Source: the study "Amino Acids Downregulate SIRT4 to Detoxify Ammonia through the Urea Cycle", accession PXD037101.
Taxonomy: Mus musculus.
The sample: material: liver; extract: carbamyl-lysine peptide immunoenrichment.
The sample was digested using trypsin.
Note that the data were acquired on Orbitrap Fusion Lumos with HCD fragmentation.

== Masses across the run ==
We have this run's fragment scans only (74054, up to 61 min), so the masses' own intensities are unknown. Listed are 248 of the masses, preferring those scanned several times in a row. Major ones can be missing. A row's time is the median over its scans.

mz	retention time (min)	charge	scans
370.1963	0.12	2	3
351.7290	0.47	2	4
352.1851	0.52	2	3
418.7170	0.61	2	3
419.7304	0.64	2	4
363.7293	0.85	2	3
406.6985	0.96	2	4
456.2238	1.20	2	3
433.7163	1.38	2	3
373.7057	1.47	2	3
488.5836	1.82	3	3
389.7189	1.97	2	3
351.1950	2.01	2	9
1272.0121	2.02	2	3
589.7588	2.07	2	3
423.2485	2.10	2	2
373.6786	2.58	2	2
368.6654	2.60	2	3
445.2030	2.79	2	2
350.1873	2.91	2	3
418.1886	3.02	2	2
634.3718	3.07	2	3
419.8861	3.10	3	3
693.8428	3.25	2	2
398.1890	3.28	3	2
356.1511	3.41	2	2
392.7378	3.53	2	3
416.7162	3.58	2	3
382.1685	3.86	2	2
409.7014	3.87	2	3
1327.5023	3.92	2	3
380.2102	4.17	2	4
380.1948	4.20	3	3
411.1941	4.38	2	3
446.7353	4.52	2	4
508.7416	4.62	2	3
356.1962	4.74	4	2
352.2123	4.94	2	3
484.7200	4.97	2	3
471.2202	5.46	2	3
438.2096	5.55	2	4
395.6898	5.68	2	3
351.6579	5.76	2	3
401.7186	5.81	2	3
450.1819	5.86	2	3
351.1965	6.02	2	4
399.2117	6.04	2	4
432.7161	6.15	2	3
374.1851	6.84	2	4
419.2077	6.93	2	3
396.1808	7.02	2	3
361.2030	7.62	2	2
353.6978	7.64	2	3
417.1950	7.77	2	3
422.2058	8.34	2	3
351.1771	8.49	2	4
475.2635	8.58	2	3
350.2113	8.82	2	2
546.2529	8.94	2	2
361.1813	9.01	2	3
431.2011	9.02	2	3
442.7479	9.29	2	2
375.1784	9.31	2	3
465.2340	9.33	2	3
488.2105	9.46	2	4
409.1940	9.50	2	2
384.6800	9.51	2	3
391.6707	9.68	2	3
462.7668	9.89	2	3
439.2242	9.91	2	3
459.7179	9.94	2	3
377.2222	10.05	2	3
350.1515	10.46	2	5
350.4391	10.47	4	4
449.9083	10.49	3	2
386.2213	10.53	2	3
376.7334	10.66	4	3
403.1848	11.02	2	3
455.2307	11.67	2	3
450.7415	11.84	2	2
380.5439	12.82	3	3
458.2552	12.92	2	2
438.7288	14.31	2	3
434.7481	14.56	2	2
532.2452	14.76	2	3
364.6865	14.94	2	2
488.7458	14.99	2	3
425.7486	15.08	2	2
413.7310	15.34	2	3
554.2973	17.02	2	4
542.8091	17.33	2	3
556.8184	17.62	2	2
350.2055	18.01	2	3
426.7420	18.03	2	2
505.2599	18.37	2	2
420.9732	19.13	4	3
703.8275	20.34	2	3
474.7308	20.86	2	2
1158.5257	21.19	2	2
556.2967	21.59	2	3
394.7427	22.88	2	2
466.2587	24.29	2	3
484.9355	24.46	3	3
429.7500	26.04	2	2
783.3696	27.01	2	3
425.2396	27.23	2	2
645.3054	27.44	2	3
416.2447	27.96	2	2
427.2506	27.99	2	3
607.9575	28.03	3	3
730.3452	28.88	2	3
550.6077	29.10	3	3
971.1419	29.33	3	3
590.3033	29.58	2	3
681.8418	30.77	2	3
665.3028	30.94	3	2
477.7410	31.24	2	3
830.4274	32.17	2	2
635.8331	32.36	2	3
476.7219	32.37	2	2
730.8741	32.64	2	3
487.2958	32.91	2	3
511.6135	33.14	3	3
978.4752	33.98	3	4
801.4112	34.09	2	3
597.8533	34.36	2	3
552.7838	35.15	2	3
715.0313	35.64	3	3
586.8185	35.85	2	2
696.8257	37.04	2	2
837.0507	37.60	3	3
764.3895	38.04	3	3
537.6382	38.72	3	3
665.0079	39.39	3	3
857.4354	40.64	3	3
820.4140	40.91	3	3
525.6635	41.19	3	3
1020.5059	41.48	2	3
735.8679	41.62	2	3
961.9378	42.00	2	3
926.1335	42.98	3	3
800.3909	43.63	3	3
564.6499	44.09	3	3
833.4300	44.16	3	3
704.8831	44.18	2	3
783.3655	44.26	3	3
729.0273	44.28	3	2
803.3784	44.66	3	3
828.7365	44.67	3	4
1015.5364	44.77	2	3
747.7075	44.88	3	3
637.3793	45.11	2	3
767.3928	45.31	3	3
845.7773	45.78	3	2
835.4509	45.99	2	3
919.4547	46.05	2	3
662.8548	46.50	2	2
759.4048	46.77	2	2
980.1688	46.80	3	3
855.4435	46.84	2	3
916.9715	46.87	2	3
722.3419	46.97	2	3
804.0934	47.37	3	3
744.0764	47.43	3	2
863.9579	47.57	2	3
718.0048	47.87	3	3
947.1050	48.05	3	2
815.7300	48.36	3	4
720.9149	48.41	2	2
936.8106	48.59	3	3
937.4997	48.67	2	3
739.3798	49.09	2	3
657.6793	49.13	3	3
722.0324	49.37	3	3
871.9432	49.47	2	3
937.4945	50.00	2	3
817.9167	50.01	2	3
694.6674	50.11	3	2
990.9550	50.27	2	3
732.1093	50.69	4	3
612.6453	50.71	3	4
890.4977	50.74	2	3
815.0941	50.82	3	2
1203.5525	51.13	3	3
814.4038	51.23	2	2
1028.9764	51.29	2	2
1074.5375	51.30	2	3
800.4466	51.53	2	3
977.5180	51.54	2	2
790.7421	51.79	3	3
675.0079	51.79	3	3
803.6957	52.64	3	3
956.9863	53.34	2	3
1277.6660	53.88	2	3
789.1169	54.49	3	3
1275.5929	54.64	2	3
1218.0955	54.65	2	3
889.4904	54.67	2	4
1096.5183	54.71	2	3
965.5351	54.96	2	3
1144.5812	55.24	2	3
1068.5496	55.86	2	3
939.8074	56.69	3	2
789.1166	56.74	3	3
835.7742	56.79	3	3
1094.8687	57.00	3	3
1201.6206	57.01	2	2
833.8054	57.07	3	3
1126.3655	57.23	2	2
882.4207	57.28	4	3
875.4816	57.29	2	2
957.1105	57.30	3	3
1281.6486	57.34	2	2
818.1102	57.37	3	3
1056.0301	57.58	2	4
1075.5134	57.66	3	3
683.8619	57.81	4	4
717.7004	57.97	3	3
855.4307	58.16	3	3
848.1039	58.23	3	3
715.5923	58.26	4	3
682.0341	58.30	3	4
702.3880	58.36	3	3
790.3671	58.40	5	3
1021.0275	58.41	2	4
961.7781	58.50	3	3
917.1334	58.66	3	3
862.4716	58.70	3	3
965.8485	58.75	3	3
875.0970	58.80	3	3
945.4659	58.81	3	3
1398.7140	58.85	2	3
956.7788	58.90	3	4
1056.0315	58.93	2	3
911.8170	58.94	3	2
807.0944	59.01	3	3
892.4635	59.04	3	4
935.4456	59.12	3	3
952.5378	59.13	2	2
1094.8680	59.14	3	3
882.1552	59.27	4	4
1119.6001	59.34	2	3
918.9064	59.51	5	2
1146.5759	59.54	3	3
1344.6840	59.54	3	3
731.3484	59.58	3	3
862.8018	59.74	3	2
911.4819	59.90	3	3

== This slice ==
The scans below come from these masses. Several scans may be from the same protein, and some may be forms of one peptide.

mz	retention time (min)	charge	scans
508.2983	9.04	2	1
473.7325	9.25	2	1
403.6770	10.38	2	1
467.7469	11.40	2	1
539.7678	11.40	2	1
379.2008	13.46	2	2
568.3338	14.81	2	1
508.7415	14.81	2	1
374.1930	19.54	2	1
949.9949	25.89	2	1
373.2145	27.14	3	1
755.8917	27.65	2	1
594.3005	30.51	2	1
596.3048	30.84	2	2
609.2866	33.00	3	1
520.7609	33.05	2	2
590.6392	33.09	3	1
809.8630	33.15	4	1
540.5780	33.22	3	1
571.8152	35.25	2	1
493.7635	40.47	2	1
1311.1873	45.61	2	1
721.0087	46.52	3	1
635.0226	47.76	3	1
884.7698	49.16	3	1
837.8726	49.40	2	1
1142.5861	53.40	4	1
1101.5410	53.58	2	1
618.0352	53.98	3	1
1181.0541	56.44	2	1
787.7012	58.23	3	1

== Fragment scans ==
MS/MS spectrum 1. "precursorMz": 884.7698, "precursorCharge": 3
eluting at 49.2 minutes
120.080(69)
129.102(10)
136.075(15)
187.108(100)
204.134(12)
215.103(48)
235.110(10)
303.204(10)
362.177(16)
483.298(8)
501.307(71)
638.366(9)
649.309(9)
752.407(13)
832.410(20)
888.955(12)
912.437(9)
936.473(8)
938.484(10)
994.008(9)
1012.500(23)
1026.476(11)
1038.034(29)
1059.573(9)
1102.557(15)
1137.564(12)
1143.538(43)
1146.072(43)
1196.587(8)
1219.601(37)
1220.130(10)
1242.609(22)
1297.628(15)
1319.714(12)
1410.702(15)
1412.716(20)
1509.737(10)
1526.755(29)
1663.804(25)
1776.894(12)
Interpreted peaks: {"y_2": 204.134, "y_3": 303.204, "y_5": 501.307, "y_6": 638.366, "y_7": 752.407, "y_9": 1012.500, "y_10": 1143.538, "y_11": 1242.609, "y_13": 1412.716, "y_14": 1526.755, "y_15": 1663.804, "y_15^2": 832.410, "y_16": 1776.894, "y_16^2": 888.955, "y_17^2": 938.484, "y_19^2": 1038.034, "y_20^2": 1102.557, "y_21^2": 1146.072, "y_22^2": 1219.601, "b_2": 215.103, "b_3": 362.177, "b_12": 1297.628, "b_12^2": 649.309, "b_13": 1410.702, "y_1-H2O": 129.102, "y_5-H2O": 483.298, "y_14-NH3": 1509.737, "y_18-NH3^2": 994.008, "y_21-NH3^2": 1137.564, "a_2": 187.108, "FS internal": 235.110, "imm(F)": 120.080}
Match: DVFSEAQVLHNGLVMEMNHPTVGK
Probability: 0.99
From: Succinyl-CoA:glutarate CoA-transferase (Sugct, Q7TNE1)

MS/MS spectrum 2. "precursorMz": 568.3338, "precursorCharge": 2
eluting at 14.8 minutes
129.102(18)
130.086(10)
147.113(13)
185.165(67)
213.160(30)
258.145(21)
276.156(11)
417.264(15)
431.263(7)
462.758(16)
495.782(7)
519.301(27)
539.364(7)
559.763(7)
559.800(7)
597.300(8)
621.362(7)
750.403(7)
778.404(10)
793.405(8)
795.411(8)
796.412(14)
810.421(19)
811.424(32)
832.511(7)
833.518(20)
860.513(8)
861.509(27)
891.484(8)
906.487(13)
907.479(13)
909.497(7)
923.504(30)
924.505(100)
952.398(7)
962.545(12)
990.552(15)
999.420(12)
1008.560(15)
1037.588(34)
Interpreted peaks: {"y_1": 147.113, "y_2": 276.156, "y_5": 597.300, "y_7": 810.421, "y_8": 923.504, "b_2": 213.160, "b_5": 539.364, "b_8": 860.513, "y_1-H2O": 129.102, "y_1-NH3": 130.086, "y_2-H2O": 258.145, "y_8-NH3": 906.487, "a_2": 185.165, "a_8": 832.511}
Match: VLLGRPSHEK
Probability: 0.99
From: Iodotyrosine deiodinase 1 (Iyd, Q9DCX8)

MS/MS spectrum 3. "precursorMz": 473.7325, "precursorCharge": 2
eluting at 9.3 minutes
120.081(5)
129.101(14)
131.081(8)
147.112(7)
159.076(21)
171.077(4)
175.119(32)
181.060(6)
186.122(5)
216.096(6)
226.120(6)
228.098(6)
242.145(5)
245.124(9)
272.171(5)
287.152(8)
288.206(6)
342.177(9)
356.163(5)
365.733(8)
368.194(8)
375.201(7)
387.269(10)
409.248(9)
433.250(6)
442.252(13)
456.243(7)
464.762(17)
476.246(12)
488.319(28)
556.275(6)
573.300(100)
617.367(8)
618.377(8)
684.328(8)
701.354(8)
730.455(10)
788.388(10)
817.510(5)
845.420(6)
Interpreted peaks: {"y_1": 175.119, "y_3": 375.201, "y_4": 476.246, "y_5": 573.300, "y_5^2": 287.152, "y_6": 701.354, "y_7": 788.388, "y_8": 845.420, "b_2": 159.076, "y_5-NH3": 556.275, "y_6-NH3": 684.328, "y_6-H2O^2": 342.177, "b_3-H2O": 228.098, "a_2": 131.081, "SQ internal": 216.096, "QP internal": 226.120}
Match: TGSQPTAER
Probability: 0.99
From: 2-aminomuconic semialdehyde dehydrogenase (Aldh8a1, Q8BH00)

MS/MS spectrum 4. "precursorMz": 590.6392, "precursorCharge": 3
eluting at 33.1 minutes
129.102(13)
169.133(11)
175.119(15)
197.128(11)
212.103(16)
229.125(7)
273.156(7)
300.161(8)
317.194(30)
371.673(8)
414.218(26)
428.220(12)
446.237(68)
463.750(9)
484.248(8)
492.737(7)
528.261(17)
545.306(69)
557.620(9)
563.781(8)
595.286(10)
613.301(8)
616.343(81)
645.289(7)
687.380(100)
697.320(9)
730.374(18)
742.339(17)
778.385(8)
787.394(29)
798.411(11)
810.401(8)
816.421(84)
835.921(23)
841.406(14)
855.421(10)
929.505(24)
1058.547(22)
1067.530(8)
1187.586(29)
Interpreted peaks: {"y_1": 175.119, "y_3": 317.194, "y_4": 446.237, "y_5": 545.306, "y_5^2": 273.156, "y_6": 616.343, "y_7": 687.380, "y_8": 816.421, "y_9": 929.505, "y_10": 1058.547, "y_11": 1187.586, "y_14^2": 730.374, "y_15^2": 787.394, "y_16^2": 835.921, "y_16^3": 557.620, "b_2": 197.128, "b_8": 841.406, "b_12^2": 613.301, "y_15-H2O^2": 778.385, "a_2": 169.133, "PN internal": 212.103, "PNSGK internal": 484.248}
Match: VPNSGKEEIEAAVEAAR
Probability: 0.99
From: 2-aminomuconic semialdehyde dehydrogenase (Aldh8a1, Q8BH00)

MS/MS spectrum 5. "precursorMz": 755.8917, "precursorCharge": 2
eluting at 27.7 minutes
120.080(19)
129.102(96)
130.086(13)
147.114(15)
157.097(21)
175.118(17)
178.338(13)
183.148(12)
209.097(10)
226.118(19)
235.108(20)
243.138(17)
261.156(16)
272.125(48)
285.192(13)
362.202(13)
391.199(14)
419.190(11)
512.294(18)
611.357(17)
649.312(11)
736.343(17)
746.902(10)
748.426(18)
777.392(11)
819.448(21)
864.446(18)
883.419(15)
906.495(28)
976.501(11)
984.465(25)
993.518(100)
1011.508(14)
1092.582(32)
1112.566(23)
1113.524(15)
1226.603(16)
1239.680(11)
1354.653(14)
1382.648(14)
Interpreted peaks: {"y_1": 175.118, "y_4": 512.294, "y_5": 611.357, "y_6": 748.426, "y_7": 819.448, "y_8": 906.495, "y_9": 993.518, "y_10": 1092.582, "y_11": 1239.680, "b_2": 157.097, "b_3": 272.125, "b_4": 419.190, "y_9-NH3": 976.501, "a_2": 129.102, "a_4": 391.199, "imm(F)": 120.080}
Match: GVDFVSSAHVSHLR
Probability: 0.99
From: Transmembrane protein 53 (Tmem53, Q9D0Z3)
Another precursor seems to contribute: KGVLETFSGTETNK (2+), giving y_1 147.114, y_2 261.156, b_3 285.192, y_3 362.202, y_6 649.312, y_7 736.343, y_8 883.419, y_9 984.465

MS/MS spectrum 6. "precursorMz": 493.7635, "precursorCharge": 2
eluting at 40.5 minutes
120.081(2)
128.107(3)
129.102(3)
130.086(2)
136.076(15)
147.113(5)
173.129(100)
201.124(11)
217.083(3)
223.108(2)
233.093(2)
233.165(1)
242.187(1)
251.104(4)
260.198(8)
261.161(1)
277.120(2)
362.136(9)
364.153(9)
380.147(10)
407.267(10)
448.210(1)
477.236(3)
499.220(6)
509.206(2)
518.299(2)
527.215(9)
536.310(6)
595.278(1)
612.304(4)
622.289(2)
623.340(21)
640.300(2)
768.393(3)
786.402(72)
Interpreted peaks: {"y_1": 147.113, "y_2": 260.198, "y_3": 407.267, "y_4": 536.310, "y_5": 623.340, "y_6": 786.402, "b_2": 201.124, "y_1-H2O": 129.102, "y_1-NH3": 130.086, "y_2-H2O": 242.187, "y_4-H2O": 518.299, "y_6-H2O": 768.393, "a_2": 173.129, "SE internal": 217.083, "YS-CO internal": 223.108, "YS-H2O internal": 233.093, "FL-CO internal": 233.165, "YS internal": 251.104, "FL internal": 261.161, "EF internal": 277.120, "YSE-H2O internal": 362.136, "SEF internal": 364.153, "YSE internal": 380.147, "SEFL internal": 477.236, "YSEF internal": 527.215, "imm(F)": 120.081, "imm(Y)": 136.076}
Match: SIYSEFLK
Probability: 0.99
From: 2-aminomuconic semialdehyde dehydrogenase (Aldh8a1, Q8BH00)

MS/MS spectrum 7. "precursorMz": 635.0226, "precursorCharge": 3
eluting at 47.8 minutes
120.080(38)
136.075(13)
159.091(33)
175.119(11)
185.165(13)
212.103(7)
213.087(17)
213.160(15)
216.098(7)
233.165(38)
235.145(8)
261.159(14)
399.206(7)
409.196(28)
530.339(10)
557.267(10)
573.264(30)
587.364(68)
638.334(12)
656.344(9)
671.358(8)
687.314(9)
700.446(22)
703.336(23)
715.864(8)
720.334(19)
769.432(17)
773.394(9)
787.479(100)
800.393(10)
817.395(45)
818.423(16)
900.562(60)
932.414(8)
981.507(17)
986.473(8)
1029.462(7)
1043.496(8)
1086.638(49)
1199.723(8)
Interpreted peaks: {"y_1": 175.119, "y_4": 530.339, "y_5": 587.364, "y_6": 700.446, "y_7": 787.479, "y_8": 900.562, "y_9": 1086.638, "y_10": 1199.723, "b_2": 261.159, "b_5-NH3": 573.264, "b_6-NH3": 687.314, "b_7-NH3": 800.393, "b_8-NH3": 986.473, "a_2": 233.165, "NT internal": 216.098, "imm(F)": 120.080, "imm(W)": 159.091}
Match: IFNTNNLWISLGAVK[+57.0215]R
Probability: 0.70
From: UTP--glucose-1-phosphate uridylyltransferase (Ugp2, Q91ZJ5), if the peptide is right

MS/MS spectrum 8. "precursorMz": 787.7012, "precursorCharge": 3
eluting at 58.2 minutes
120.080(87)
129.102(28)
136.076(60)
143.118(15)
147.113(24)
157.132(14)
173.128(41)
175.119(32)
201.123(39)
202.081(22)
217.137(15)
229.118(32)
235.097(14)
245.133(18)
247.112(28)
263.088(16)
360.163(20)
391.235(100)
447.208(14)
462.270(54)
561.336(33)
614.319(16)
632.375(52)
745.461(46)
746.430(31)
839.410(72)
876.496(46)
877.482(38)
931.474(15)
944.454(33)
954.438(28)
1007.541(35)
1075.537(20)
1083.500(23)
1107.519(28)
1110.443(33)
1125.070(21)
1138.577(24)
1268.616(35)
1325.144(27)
Interpreted peaks: {"y_1": 147.113, "y_3": 391.235, "y_4": 462.270, "y_5": 561.336, "y_6": 632.375, "y_7": 745.461, "y_8": 876.496, "y_9": 1007.541, "y_10": 1138.577, "b_2": 229.118, "b_3": 360.163, "b_10": 1110.443, "y_1-H2O": 129.102, "a_2": 201.123, "LM-CO internal": 217.137, "LM internal": 245.133, "MM internal": 263.088, "MMIA internal": 447.208, "imm(F)": 120.080, "imm(Y)": 136.076}
Match: IDMYADGTQDLMMMIAVAPFK
Probability: 0.99
From: Glutathione S-transferase A4 (Gsta4, P24472)

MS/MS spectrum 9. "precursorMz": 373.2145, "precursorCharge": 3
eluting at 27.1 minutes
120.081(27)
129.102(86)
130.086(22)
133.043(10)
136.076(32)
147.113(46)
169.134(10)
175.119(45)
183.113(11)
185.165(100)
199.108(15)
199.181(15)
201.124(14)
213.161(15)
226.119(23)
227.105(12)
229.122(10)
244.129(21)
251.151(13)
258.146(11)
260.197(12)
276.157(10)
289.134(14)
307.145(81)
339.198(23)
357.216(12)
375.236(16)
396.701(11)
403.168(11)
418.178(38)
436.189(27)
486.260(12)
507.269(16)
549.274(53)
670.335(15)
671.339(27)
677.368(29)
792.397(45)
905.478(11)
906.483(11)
Interpreted peaks: {"y_1": 147.113, "y_2": 307.145, "y_3": 436.189, "y_4": 549.274, "y_5": 677.368, "y_6": 792.397, "y_6^2": 396.701, "y_7": 905.478, "b_2": 213.161, "y_1-H2O": 129.102, "y_1-NH3": 130.086, "y_2-H2O": 289.134, "y_3-H2O": 418.178, "a_2": 185.165, "DK internal": 244.129, "LDK internal": 357.216, "LEC[+57.0215] internal": 403.168, "DKLE internal": 486.260, "imm(C(cam))": 133.043, "y_7 iso1": 906.483}
Match: IVLDKLEC[+57.0215]K
Probability: 0.99
From: GTP cyclohydrolase 1 feedback regulatory protein (Gchfr, P99025)

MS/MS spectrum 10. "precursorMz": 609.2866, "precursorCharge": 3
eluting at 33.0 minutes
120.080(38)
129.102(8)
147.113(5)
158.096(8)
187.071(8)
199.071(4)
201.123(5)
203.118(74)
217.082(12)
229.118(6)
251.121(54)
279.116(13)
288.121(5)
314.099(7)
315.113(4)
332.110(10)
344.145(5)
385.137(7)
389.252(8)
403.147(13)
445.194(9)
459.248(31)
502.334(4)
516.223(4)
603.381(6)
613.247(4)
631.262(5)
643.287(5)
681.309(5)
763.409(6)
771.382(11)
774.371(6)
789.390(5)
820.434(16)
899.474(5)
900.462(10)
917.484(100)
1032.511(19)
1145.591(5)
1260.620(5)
Interpreted peaks: {"y_1": 147.113, "y_3": 389.252, "y_4": 502.334, "y_5": 603.381, "y_6": 763.409, "y_7": 820.434, "y_8": 917.484, "y_8^2": 459.248, "y_9": 1032.511, "y_10": 1145.591, "y_11": 1260.620, "y_14^2": 774.371, "b_2": 279.116, "y_1-H2O": 129.102, "y_8-H2O": 899.474, "y_8-NH3": 900.462, "a_2": 251.121, "AD internal": 187.071, "DT-H2O internal": 199.071, "DL-CO internal": 201.123, "DT internal": 217.082, "DL internal": 229.118, "ADT internal": 288.121, "DTD-H2O internal": 314.099, "PGC[+57.0215] internal": 315.113, "DTD internal": 332.110, "DLD internal": 344.145, "ADTD internal": 403.147, "DTDL internal": 445.194, "PGC[+57.0215]TLN internal": 643.287, "imm(F)": 120.080}
Match: FMADTDLDPGC[+57.0215]TLNKK
Probability: 0.99
From: Threonine--tRNA ligase 1, cytoplasmic (Tars1, Q9D0R2)

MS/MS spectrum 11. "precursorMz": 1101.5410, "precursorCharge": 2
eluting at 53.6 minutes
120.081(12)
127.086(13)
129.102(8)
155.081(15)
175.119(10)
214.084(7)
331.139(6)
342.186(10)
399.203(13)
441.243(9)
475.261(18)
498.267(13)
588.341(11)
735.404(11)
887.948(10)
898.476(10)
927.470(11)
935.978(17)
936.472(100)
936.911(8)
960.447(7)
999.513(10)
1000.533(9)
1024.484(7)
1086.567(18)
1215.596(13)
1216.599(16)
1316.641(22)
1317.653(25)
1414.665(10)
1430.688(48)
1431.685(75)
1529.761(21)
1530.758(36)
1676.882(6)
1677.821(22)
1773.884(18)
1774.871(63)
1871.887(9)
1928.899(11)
Interpreted peaks: {"y_1": 175.119, "y_4": 475.261, "y_5": 588.341, "y_6": 735.404, "y_7": 898.476, "y_8": 999.513, "y_9": 1086.567, "y_10": 1215.596, "y_11": 1316.641, "y_12": 1430.688, "y_13": 1529.761, "y_15": 1773.884, "y_16^2": 935.978, "b_3": 331.139, "y_16-NH3^2": 927.470, "GPPF internal": 399.203, "imm(F)": 120.081, "y_16^2 iso1": 936.472, "y_10 iso1": 1216.599, "y_11 iso1": 1317.653, "y_12 iso1": 1431.685, "y_13 iso1": 1530.758}
Match: SWGPPFVNTESTYFLSVNR at M+1
Probability: 0.95
From: Succinyl-CoA:glutarate CoA-transferase (Sugct, Q7TNE1)

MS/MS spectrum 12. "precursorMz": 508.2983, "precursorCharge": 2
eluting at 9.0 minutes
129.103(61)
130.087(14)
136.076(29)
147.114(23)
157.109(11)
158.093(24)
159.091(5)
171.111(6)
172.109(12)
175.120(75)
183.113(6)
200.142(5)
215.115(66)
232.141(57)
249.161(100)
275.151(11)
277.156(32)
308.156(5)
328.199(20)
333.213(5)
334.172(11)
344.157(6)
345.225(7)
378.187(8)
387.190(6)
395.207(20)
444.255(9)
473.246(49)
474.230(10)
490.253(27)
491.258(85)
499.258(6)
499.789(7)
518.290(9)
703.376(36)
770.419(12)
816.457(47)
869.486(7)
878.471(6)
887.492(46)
Interpreted peaks: {"y_1": 147.114, "y_3": 333.213, "y_5": 518.290, "y_7": 703.376, "y_8": 816.457, "y_9": 887.492, "y_9^2": 444.255, "b_2": 200.142, "b_8": 770.419, "b_9": 869.486, "y_1-H2O": 129.103, "y_1-NH3": 130.087, "b_2-NH3": 183.113, "parent-NH3^2": 499.789}
Match: KALGQGQSVK
Probability: 0.99
From: Nicotinamide/nicotinic acid mononucleotide adenylyltransferase 3 (Nmnat3, Q99JR6)

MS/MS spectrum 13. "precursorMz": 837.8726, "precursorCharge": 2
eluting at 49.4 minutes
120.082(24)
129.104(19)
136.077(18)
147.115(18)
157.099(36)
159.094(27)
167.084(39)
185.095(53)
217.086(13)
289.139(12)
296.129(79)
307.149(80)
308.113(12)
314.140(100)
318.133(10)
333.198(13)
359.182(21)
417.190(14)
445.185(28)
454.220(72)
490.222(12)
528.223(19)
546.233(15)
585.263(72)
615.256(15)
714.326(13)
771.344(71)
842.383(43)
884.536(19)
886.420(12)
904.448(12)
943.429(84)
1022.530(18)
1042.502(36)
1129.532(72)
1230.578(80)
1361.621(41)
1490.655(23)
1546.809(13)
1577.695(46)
Interpreted peaks: {"y_1": 147.115, "y_2": 307.149, "y_3": 454.220, "y_4": 585.263, "y_5": 771.344, "y_6": 842.383, "y_7": 943.429, "y_8": 1042.502, "y_9": 1129.532, "y_10": 1230.578, "y_11": 1361.621, "y_12": 1490.655, "y_13": 1577.695, "b_2": 185.095, "b_3": 314.140, "b_4": 445.185, "b_5": 546.233, "y_1-H2O": 129.104, "y_2-H2O": 289.139, "b_2-H2O": 167.084, "b_3-H2O": 296.129, "b_5-H2O": 528.223, "b_6-H2O": 615.256, "b_7-H2O": 714.326, "b_9-H2O": 886.420, "a_2": 157.099, "a_4": 417.190, "SE internal": 217.086, "FC[+57.0215] internal": 308.113, "WM internal": 318.133, "TAWM internal": 490.222, "imm(F)": 120.082, "imm(W)": 159.094}
Match: PSEMTSVTAWMFC[+57.0215]K
Probability: 0.99
From: 2-aminomuconic semialdehyde dehydrogenase (Aldh8a1, Q8BH00)

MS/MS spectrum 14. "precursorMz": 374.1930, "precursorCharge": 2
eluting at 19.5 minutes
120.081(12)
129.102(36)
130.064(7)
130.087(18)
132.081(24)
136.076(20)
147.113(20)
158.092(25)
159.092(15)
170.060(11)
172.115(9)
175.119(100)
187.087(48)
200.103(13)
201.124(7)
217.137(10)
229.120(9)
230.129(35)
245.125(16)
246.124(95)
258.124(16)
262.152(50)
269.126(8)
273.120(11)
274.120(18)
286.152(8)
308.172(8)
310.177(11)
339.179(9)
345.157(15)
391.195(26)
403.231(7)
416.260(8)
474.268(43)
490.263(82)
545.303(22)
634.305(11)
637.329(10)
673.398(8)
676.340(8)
Interpreted peaks: {"y_1": 175.119, "y_4": 474.268, "y_5": 545.303, "y_6": 676.340, "b_3": 274.120, "y_1-NH3": 158.092, "y_2-NH3": 273.120, "y_4-NH3^2": 229.120, "a_3": 246.124}
Match: AMALADR
Probability: 0.95
From: ATP-dependent RNA helicase DDX55 (Ddx55, Q6ZPL9)

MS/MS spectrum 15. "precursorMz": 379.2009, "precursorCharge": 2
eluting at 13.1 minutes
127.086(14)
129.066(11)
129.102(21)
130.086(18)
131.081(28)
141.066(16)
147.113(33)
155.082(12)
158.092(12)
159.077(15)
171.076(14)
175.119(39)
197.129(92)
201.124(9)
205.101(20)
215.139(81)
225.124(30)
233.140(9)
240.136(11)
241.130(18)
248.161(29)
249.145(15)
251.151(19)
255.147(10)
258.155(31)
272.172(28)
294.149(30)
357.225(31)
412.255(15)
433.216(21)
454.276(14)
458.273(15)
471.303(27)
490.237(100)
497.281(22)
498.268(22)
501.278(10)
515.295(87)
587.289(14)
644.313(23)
Interpreted peaks: {"y_1": 175.119, "y_5": 433.216, "y_6": 490.237, "y_7": 587.289, "y_7^2": 294.149, "y_8": 644.313, "y_1-NH3": 158.092}
Match: LGPGGGGSR
Probability: 0.99
From: Transmembrane protein 11, mitochondrial (Tmem11, Q8BK08)

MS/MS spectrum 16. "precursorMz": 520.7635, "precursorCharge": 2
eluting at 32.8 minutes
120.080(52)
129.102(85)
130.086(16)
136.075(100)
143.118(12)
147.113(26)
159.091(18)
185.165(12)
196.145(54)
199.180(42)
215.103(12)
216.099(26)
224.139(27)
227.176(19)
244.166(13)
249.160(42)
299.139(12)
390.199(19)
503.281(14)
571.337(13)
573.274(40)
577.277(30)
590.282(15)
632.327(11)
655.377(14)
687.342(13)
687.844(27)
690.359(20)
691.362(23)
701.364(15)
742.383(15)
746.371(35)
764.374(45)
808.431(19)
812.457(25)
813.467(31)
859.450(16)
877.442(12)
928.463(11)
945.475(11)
Interpreted peaks: {"y_1": 147.113, "y_6": 764.374, "y_7": 877.442, "y_1-H2O": 129.102, "y_1-NH3": 130.086, "y_6-H2O": 746.371, "y_7-H2O": 859.450, "a_2": 249.160, "imm(F)": 120.080, "imm(Y)": 136.075}
Match: YIAFDFHK
Probability: 0.90
From: Phosphatidylinositol-3-phosphatase SAC1 (Sacm1l, Q9EP69)

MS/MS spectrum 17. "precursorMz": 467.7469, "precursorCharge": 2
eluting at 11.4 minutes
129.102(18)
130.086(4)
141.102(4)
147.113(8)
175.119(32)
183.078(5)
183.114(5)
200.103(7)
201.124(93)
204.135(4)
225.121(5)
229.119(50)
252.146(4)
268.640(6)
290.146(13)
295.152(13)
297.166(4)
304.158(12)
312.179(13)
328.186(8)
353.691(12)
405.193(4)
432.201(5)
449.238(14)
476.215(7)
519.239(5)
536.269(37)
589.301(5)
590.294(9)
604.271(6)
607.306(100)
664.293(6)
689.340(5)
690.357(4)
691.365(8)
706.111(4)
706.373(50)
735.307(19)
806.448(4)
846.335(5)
Interpreted peaks: {"y_1": 175.119, "y_2": 312.179, "y_3": 449.238, "y_4": 536.269, "y_4^2": 268.640, "y_5": 607.306, "y_5^2": 304.158, "y_6": 706.373, "y_6^2": 353.691, "b_2": 229.119, "b_3": 328.186, "y_2-NH3": 295.152, "y_4-NH3": 519.239, "y_5-H2O": 589.301, "a_2": 201.124}
Match: DLVASHHR
Probability: 0.99
From: Nicotinamide/nicotinic acid mononucleotide adenylyltransferase 3 (Nmnat3, Q99JR6)

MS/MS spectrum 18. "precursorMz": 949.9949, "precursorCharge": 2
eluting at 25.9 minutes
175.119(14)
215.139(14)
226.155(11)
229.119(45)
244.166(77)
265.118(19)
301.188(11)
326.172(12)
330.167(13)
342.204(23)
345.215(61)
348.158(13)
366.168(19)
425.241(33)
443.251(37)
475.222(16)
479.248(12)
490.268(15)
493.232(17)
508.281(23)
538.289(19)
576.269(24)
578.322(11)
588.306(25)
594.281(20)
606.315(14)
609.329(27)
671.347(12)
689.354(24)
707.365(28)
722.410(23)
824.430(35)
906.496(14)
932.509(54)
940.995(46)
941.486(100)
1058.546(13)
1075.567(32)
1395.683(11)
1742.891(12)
Interpreted peaks: {"y_1": 175.119, "y_8": 824.430, "y_14": 1395.683, "y_17": 1742.891, "b_10": 1075.567, "b_10^2": 538.289, "b_10-NH3": 1058.546, "parent-H2O^2": 940.995, "parent-NH3^2": 941.486}
Match: RPLHSAQAVDVASASSFR
Probability: 0.60
From: Aminopeptidase B (Rnpep, Q8VCT3), if the peptide is right

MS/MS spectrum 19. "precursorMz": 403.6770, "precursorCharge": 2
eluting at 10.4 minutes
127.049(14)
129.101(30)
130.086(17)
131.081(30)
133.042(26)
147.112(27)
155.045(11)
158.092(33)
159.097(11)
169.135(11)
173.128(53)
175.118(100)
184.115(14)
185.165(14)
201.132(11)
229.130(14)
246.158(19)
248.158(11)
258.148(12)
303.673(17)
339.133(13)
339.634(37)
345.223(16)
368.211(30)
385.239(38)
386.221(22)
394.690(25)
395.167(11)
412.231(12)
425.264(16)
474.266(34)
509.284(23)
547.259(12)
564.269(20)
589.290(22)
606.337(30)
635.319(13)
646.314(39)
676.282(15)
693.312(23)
Interpreted peaks: {"y_1": 175.118, "y_2": 246.158, "y_3": 345.223, "y_4": 474.266, "y_5": 589.290, "y_6": 646.314, "y_1-NH3": 158.092, "y_2-NH3": 229.130, "a_1": 133.042, "parent-NH3^2": 395.167}
Match: C[+57.0215]GDEVAR
Probability: 0.99
From: Phosphorylase b kinase regulatory subunit alpha, skeletal muscle isoform (Phka1, P18826)

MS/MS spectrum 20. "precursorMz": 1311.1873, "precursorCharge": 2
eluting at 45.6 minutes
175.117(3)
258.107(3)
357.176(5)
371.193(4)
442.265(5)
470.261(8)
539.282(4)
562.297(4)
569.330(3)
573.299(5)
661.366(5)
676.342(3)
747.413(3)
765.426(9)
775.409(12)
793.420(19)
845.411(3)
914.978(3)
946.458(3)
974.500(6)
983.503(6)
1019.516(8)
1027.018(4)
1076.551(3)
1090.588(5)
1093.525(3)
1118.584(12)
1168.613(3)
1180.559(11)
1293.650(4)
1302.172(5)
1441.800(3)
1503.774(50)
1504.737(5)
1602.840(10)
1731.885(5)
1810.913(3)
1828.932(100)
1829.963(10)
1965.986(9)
Compared with scan 3, the neutral mass is about 1674.91 Da heavier. Recurring here: that scan's y_1, y_5 and y_8.
Interpreted peaks: {"y_1": 175.117, "y_5": 573.299, "y_8": 845.411, "y_9": 946.458, "y_10": 1093.525, "y_11": 1180.559, "y_12": 1293.650, "y_14": 1503.774, "y_15": 1602.840, "y_16": 1731.885, "y_17": 1828.932, "y_17^2": 914.978, "y_18": 1965.986, "y_18^2": 983.503, "y_19^2": 1027.018, "y_20^2": 1076.551, "y_22^2": 1168.613, "b_4": 357.176, "b_5": 470.261, "b_6": 569.330, "b_8": 793.420, "b_10": 1019.516, "b_11": 1118.584, "b_14": 1441.800, "y_17-H2O": 1810.913, "y_18-H2O^2": 974.500, "b_8-H2O": 775.409, "a_5": 442.265, "a_8": 765.426, "a_11": 1090.588, "parent-H2O^2": 1302.172, "GEA internal": 258.107, "GEAL internal": 371.193}
Match: VGEALVSHPEVPLISFTGSQPTAER
Probability: 0.99
From: 2-aminomuconic semialdehyde dehydrogenase (Aldh8a1, Q8BH00)

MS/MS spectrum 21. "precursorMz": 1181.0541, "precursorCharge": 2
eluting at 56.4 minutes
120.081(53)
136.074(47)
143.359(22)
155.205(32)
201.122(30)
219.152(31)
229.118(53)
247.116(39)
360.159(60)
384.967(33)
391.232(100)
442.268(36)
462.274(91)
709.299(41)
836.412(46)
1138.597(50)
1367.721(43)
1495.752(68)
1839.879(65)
The same neutral mass as scan 8, in a different charge state, but 2 min earlier. Shared peaks include scan 8's b_2, b_3, y_3, y_4 and y_10.
Interpreted peaks: {"y_3": 391.232, "y_4": 462.274, "y_10": 1138.597, "b_2": 229.118, "b_3": 360.159, "b_6": 709.299, "a_2": 201.122, "imm(F)": 120.081, "imm(Y)": 136.074}
Match: IDMYADGTQDLMMMIAVAPFK
Probability: 0.90
From: Glutathione S-transferase A4 (Gsta4, P24472)

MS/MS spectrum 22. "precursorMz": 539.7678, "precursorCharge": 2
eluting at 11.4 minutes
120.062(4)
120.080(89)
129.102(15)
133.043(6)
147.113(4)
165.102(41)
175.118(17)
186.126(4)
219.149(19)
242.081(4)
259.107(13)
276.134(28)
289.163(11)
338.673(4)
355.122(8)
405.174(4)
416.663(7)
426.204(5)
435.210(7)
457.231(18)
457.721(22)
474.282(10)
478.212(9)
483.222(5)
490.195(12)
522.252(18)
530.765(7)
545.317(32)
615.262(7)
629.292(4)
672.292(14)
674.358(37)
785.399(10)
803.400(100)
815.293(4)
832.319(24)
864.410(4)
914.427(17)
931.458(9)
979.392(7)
Interpreted peaks: {"y_1": 175.118, "y_2": 289.163, "y_3": 474.282, "y_4": 545.317, "y_5": 674.358, "y_6": 803.400, "y_7": 931.458, "b_2": 276.134, "b_3": 405.174, "y_6-H2O": 785.399, "y_7-NH3": 914.427, "y_7-H2O^2": 457.231, "y_7-NH3^2": 457.721, "b_2-NH3": 259.107, "parent-H2O^2": 530.765, "imm(F)": 120.080}
Match: FQEEAK[+57.0215]NR
Probability: 0.90
From: Threonine--tRNA ligase 1, cytoplasmic (Tars1, Q9D0R2)

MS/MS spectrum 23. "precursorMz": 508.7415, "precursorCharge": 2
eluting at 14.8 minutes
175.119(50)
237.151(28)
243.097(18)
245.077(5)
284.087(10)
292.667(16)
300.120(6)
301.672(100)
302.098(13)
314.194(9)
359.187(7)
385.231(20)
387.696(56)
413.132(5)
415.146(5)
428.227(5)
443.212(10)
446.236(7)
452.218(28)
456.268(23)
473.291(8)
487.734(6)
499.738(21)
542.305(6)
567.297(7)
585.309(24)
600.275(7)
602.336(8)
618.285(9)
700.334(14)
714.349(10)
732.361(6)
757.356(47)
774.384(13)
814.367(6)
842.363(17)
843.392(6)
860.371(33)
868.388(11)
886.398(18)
Interpreted peaks: {"y_1": 175.119, "y_4": 473.291, "y_4^2": 237.151, "y_5": 602.336, "y_5^2": 301.672, "y_6^2": 359.187, "y_7": 774.384, "y_7^2": 387.696, "y_8^2": 452.218, "b_2": 243.097, "b_3": 300.120, "b_4": 415.146, "b_8": 842.363, "y_2-NH3": 314.194, "y_3-NH3": 385.231, "y_4-NH3": 456.268, "y_5-NH3": 585.309, "y_5-H2O^2": 292.667, "y_6-NH3": 700.334, "y_7-NH3": 757.356, "y_8-NH3": 886.398, "y_8-H2O^2": 443.212, "a_8": 814.367, "parent-H2O^2": 499.738, "DE internal": 245.077, "EGD-H2O internal": 284.087, "EGD internal": 302.098, "EAAR internal": 428.227}
Match: [+42.0106]-AEGDEAARR
Probability: 0.99
From: Atlastin-2 (Atl2, Q6PA06)

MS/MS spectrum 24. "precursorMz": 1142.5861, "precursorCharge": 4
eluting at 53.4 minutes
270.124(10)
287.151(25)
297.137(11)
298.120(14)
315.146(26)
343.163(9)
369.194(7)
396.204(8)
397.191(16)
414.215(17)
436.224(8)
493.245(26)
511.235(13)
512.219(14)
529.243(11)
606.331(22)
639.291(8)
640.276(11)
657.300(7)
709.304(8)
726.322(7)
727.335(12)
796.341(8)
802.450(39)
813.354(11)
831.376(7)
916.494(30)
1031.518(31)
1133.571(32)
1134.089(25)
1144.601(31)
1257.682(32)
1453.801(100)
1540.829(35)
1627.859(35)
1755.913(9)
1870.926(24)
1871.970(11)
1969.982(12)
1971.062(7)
Interpreted peaks: no assignments
Match: no peptide assigned

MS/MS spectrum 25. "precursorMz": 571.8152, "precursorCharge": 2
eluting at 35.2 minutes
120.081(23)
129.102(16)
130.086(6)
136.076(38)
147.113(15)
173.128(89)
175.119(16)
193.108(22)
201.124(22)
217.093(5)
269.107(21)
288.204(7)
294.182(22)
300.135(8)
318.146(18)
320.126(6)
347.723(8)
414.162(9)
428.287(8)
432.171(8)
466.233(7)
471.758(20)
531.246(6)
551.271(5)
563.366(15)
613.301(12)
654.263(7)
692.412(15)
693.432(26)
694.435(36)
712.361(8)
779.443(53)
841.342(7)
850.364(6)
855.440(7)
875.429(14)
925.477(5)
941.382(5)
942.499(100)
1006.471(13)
Relative to scan 6, the neutral mass is about 156.10 Da heavier. Shared peaks include scan 6's b_2. Shifted by that mass: that scan's y_3 to 563.366 (y_4 here), y_4 to 692.412 (y_5 here), y_5 to 779.443 (y_6 here), y_6 to 942.499 (y_7 here).
Interpreted peaks: {"y_1": 175.119, "y_4": 563.366, "y_5": 692.412, "y_6": 779.443, "y_7": 942.499, "y_7^2": 471.758, "b_2": 201.124, "y_7-NH3": 925.477, "a_2": 173.128, "imm(F)": 120.081, "imm(Y)": 136.076}
Match: SIYSEFLKR
Probability: 0.98
From: 2-aminomuconic semialdehyde dehydrogenase (Aldh8a1, Q8BH00)

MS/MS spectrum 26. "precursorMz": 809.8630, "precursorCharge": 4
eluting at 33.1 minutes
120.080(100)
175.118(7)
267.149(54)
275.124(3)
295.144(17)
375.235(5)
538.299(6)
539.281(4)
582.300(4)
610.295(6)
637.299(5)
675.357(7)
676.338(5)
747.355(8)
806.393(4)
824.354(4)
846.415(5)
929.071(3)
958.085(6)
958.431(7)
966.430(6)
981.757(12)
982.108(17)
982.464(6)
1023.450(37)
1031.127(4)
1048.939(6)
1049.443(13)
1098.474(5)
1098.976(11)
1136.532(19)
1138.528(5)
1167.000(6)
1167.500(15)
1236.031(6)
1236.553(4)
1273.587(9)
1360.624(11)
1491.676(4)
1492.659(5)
Interpreted peaks: {"y_1": 175.118, "y_3": 375.235, "y_4": 538.299, "y_5": 675.357, "y_6": 806.393, "y_7": 966.430, "y_8": 1023.450, "y_9": 1136.532, "y_10": 1273.587, "y_10^2": 637.299, "y_11": 1360.624, "y_12": 1491.676, "y_17^2": 1048.939, "y_18^2": 1098.474, "y_19^2": 1167.000, "b_2": 295.144, "b_19-NH3^2": 1098.976, "a_2": 267.149, "HH internal": 275.124, "imm(F)": 120.080, "y_17^2 iso1": 1049.443, "y_19^2 iso1": 1167.500}
Match: FFASSNLHHVSEC[+57.0215]TQMSHLGC[+57.0215]MHYTVR
Probability: 0.99
From: 2-aminomuconic semialdehyde dehydrogenase (Aldh8a1, Q8BH00)

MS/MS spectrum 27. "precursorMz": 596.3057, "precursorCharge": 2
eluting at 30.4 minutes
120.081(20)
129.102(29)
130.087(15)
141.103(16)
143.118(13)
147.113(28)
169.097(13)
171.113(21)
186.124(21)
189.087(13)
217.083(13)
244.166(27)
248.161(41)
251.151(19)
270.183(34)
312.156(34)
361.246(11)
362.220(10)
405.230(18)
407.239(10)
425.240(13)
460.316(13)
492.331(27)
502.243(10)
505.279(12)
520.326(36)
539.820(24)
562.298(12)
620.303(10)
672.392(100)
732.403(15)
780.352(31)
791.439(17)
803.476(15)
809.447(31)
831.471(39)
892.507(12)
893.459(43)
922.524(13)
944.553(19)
Interpreted peaks: no assignments
Match: unassigned

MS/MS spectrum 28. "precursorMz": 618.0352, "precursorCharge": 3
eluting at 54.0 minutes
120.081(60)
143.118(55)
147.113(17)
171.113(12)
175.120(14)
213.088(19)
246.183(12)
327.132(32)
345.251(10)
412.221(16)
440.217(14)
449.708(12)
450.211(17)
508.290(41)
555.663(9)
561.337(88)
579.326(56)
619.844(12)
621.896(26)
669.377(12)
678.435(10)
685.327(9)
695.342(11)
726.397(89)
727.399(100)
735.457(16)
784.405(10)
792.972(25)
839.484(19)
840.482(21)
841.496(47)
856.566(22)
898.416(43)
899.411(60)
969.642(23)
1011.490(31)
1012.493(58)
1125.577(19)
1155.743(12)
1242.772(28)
Interpreted peaks: {"y_1": 147.113, "y_2": 246.183, "y_3": 345.251, "y_7": 856.566, "y_8": 969.642, "y_10": 1155.743, "y_11": 1242.772, "y_11^2": 621.896, "y_12^2": 678.435, "y_13^2": 735.457, "y_14^2": 792.972, "y_15^2": 841.496, "y_15^3": 561.337, "b_2": 171.113, "a_2": 143.118, "PDN internal": 327.132, "LPDN internal": 440.217}
Match: GLPDNISSVLNK[+57.0215]LVVVK
Probability: 0.70
From: UTP--glucose-1-phosphate uridylyltransferase (Ugp2, Q91ZJ5), if the peptide is right

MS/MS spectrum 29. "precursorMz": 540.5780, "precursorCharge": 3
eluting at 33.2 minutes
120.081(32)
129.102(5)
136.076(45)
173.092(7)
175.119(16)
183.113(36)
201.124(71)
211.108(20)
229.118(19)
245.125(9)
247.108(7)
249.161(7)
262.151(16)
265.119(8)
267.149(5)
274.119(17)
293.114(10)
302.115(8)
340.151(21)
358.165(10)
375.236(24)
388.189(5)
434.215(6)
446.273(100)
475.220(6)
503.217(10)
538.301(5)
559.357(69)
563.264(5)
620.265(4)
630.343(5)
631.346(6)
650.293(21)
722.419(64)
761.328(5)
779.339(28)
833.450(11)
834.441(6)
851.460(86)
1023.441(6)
Compared with scan 26, this peptide measures about 1616.71 Da lighter. Shared peaks include that scan's y_1, y_3, y_4 and y_8.
Interpreted peaks: {"y_1": 175.119, "y_3": 375.236, "y_4": 538.301, "y_8": 1023.441, "y_8-H2O^2": 503.217, "imm(Y)": 136.076}
Match: QMSHLGC[+57.0215]MHYTVR
Probability: 0.55
From: 2-aminomuconic semialdehyde dehydrogenase (Aldh8a1, Q8BH00), if the peptide is right

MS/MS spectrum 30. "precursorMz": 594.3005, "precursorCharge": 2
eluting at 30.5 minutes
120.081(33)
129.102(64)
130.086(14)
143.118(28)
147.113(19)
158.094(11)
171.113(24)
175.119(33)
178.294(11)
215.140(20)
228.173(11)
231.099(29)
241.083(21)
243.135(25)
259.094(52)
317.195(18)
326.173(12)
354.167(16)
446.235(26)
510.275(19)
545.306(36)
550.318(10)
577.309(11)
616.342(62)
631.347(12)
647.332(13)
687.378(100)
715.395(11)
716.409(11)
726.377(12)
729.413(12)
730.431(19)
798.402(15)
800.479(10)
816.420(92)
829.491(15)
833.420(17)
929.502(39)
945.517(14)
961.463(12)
Relative to scan 4, the neutral mass is about 582.31 Da lighter. Shared peaks include that scan's y_1, y_3, y_4, y_5, y_6, y_7, y_8 and y_9. Shifted by that mass: that scan's b_8 to 259.094 (b_2 here).
Interpreted peaks: {"y_1": 175.119, "y_3": 317.195, "y_4": 446.235, "y_5": 545.306, "y_6": 616.342, "y_7": 687.378, "y_8": 816.420, "y_9": 929.502, "b_2": 259.094, "y_1-NH3": 158.094, "y_8-H2O": 798.402, "b_2-H2O": 241.083, "b_3-H2O": 354.167, "a_2": 231.099, "AV-CO internal": 143.118, "AV internal": 171.113, "EI-CO internal": 215.140, "EI internal": 243.135}
Match: EEIEAAVEAAR
Probability: 0.99
From: 2-aminomuconic semialdehyde dehydrogenase (Aldh8a1, Q8BH00)

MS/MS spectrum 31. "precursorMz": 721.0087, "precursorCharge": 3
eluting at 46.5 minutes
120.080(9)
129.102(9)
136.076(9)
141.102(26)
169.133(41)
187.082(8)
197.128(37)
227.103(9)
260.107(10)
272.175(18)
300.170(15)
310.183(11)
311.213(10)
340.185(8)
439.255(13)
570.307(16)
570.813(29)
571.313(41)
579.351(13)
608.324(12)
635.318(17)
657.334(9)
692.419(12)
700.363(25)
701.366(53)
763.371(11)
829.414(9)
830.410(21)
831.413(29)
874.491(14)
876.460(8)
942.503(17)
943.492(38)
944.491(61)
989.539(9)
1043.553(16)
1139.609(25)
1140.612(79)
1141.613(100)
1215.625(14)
Interpreted peaks: no assignments
Match: not identified

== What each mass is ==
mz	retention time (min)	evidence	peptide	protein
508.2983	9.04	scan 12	KALGQGQSVK	Nmnat3
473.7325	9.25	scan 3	TGSQPTAER	Aldh8a1
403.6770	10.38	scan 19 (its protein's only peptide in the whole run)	C[+57.0215]GDEVAR	Phka1 (rests on one peptide)
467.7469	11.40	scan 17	DLVASHHR	Nmnat3
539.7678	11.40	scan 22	FQEEAK[+57.0215]NR	Tars1
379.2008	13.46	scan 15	LGPGGGGSR	Tmem11
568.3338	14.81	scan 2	VLLGRPSHEK	Iyd
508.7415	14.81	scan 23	[+42.0106]-AEGDEAARR	Atl2
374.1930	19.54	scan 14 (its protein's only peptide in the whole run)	AMALADR	Ddx55 (rests on one peptide)
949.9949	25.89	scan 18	RPLHSAQAVDVASASSFR (uncertain)	Rnpep, if the peptide is right
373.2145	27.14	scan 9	IVLDKLEC[+57.0215]K	Gchfr
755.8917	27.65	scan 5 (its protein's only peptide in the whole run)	GVDFVSSAHVSHLR	Tmem53 (rests on one peptide)
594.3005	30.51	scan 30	EEIEAAVEAAR	Aldh8a1
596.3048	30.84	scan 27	unknown	-
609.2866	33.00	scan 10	FMADTDLDPGC[+57.0215]TLNKK	Tars1
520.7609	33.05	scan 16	YIAFDFHK	Sacm1l
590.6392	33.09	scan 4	VPNSGKEEIEAAVEAAR	Aldh8a1
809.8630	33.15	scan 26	FFASSNLHHVSEC[+57.0215]TQMSHLGC[+57.0215]MHYTVR	Aldh8a1
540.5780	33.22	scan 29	QMSHLGC[+57.0215]MHYTVR (uncertain)	Aldh8a1, if the peptide is right
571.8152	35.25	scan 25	SIYSEFLKR	Aldh8a1
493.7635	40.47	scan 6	SIYSEFLK	Aldh8a1
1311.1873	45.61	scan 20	VGEALVSHPEVPLISFTGSQPTAER	Aldh8a1
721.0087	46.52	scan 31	unknown	-
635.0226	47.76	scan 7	IFNTNNLWISLGAVK[+57.0215]R (uncertain)	Ugp2, if the peptide is right
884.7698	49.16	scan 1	DVFSEAQVLHNGLVMEMNHPTVGK	Sugct
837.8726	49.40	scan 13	PSEMTSVTAWMFC[+57.0215]K	Aldh8a1
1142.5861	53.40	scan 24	unknown	-
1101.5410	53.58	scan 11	SWGPPFVNTESTYFLSVNR at M+1	Sugct
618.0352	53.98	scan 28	GLPDNISSVLNK[+57.0215]LVVVK (uncertain)	Ugp2, if the peptide is right
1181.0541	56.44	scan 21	IDMYADGTQDLMMMIAVAPFK	Gsta4
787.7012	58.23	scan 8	IDMYADGTQDLMMMIAVAPFK	Gsta4

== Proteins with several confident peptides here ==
- Scans 1 and 11: 2 peptides of Succinyl-CoA:glutarate CoA-transferase (Sugct, Q7TNE1). These scans cover residues 81-99 and 355-378 of its 436 residues.
- Scans 3, 4, 6, 13, 20, 25, 26 and 30: 8 peptides of 2-aminomuconic semialdehyde dehydrogenase (Aldh8a1, Q8BH00). These scans cover residues 39-55, 116-142, 179-192, 214-238 and 298-306 of its 487 residues. Scan 29 may belong here too.
- Scans 10 and 22: 2 peptides of Threonine--tRNA ligase 1, cytoplasmic (Tars1, Q9D0R2). These scans cover residues 313-320 and 645-660 of its 722 residues.
- Scans 12 and 17: 2 peptides of Nicotinamide/nicotinic acid mononucleotide adenylyltransferase 3 (Nmnat3, Q99JR6). These scans cover residues 57-64 and 206-215 of its 245 residues.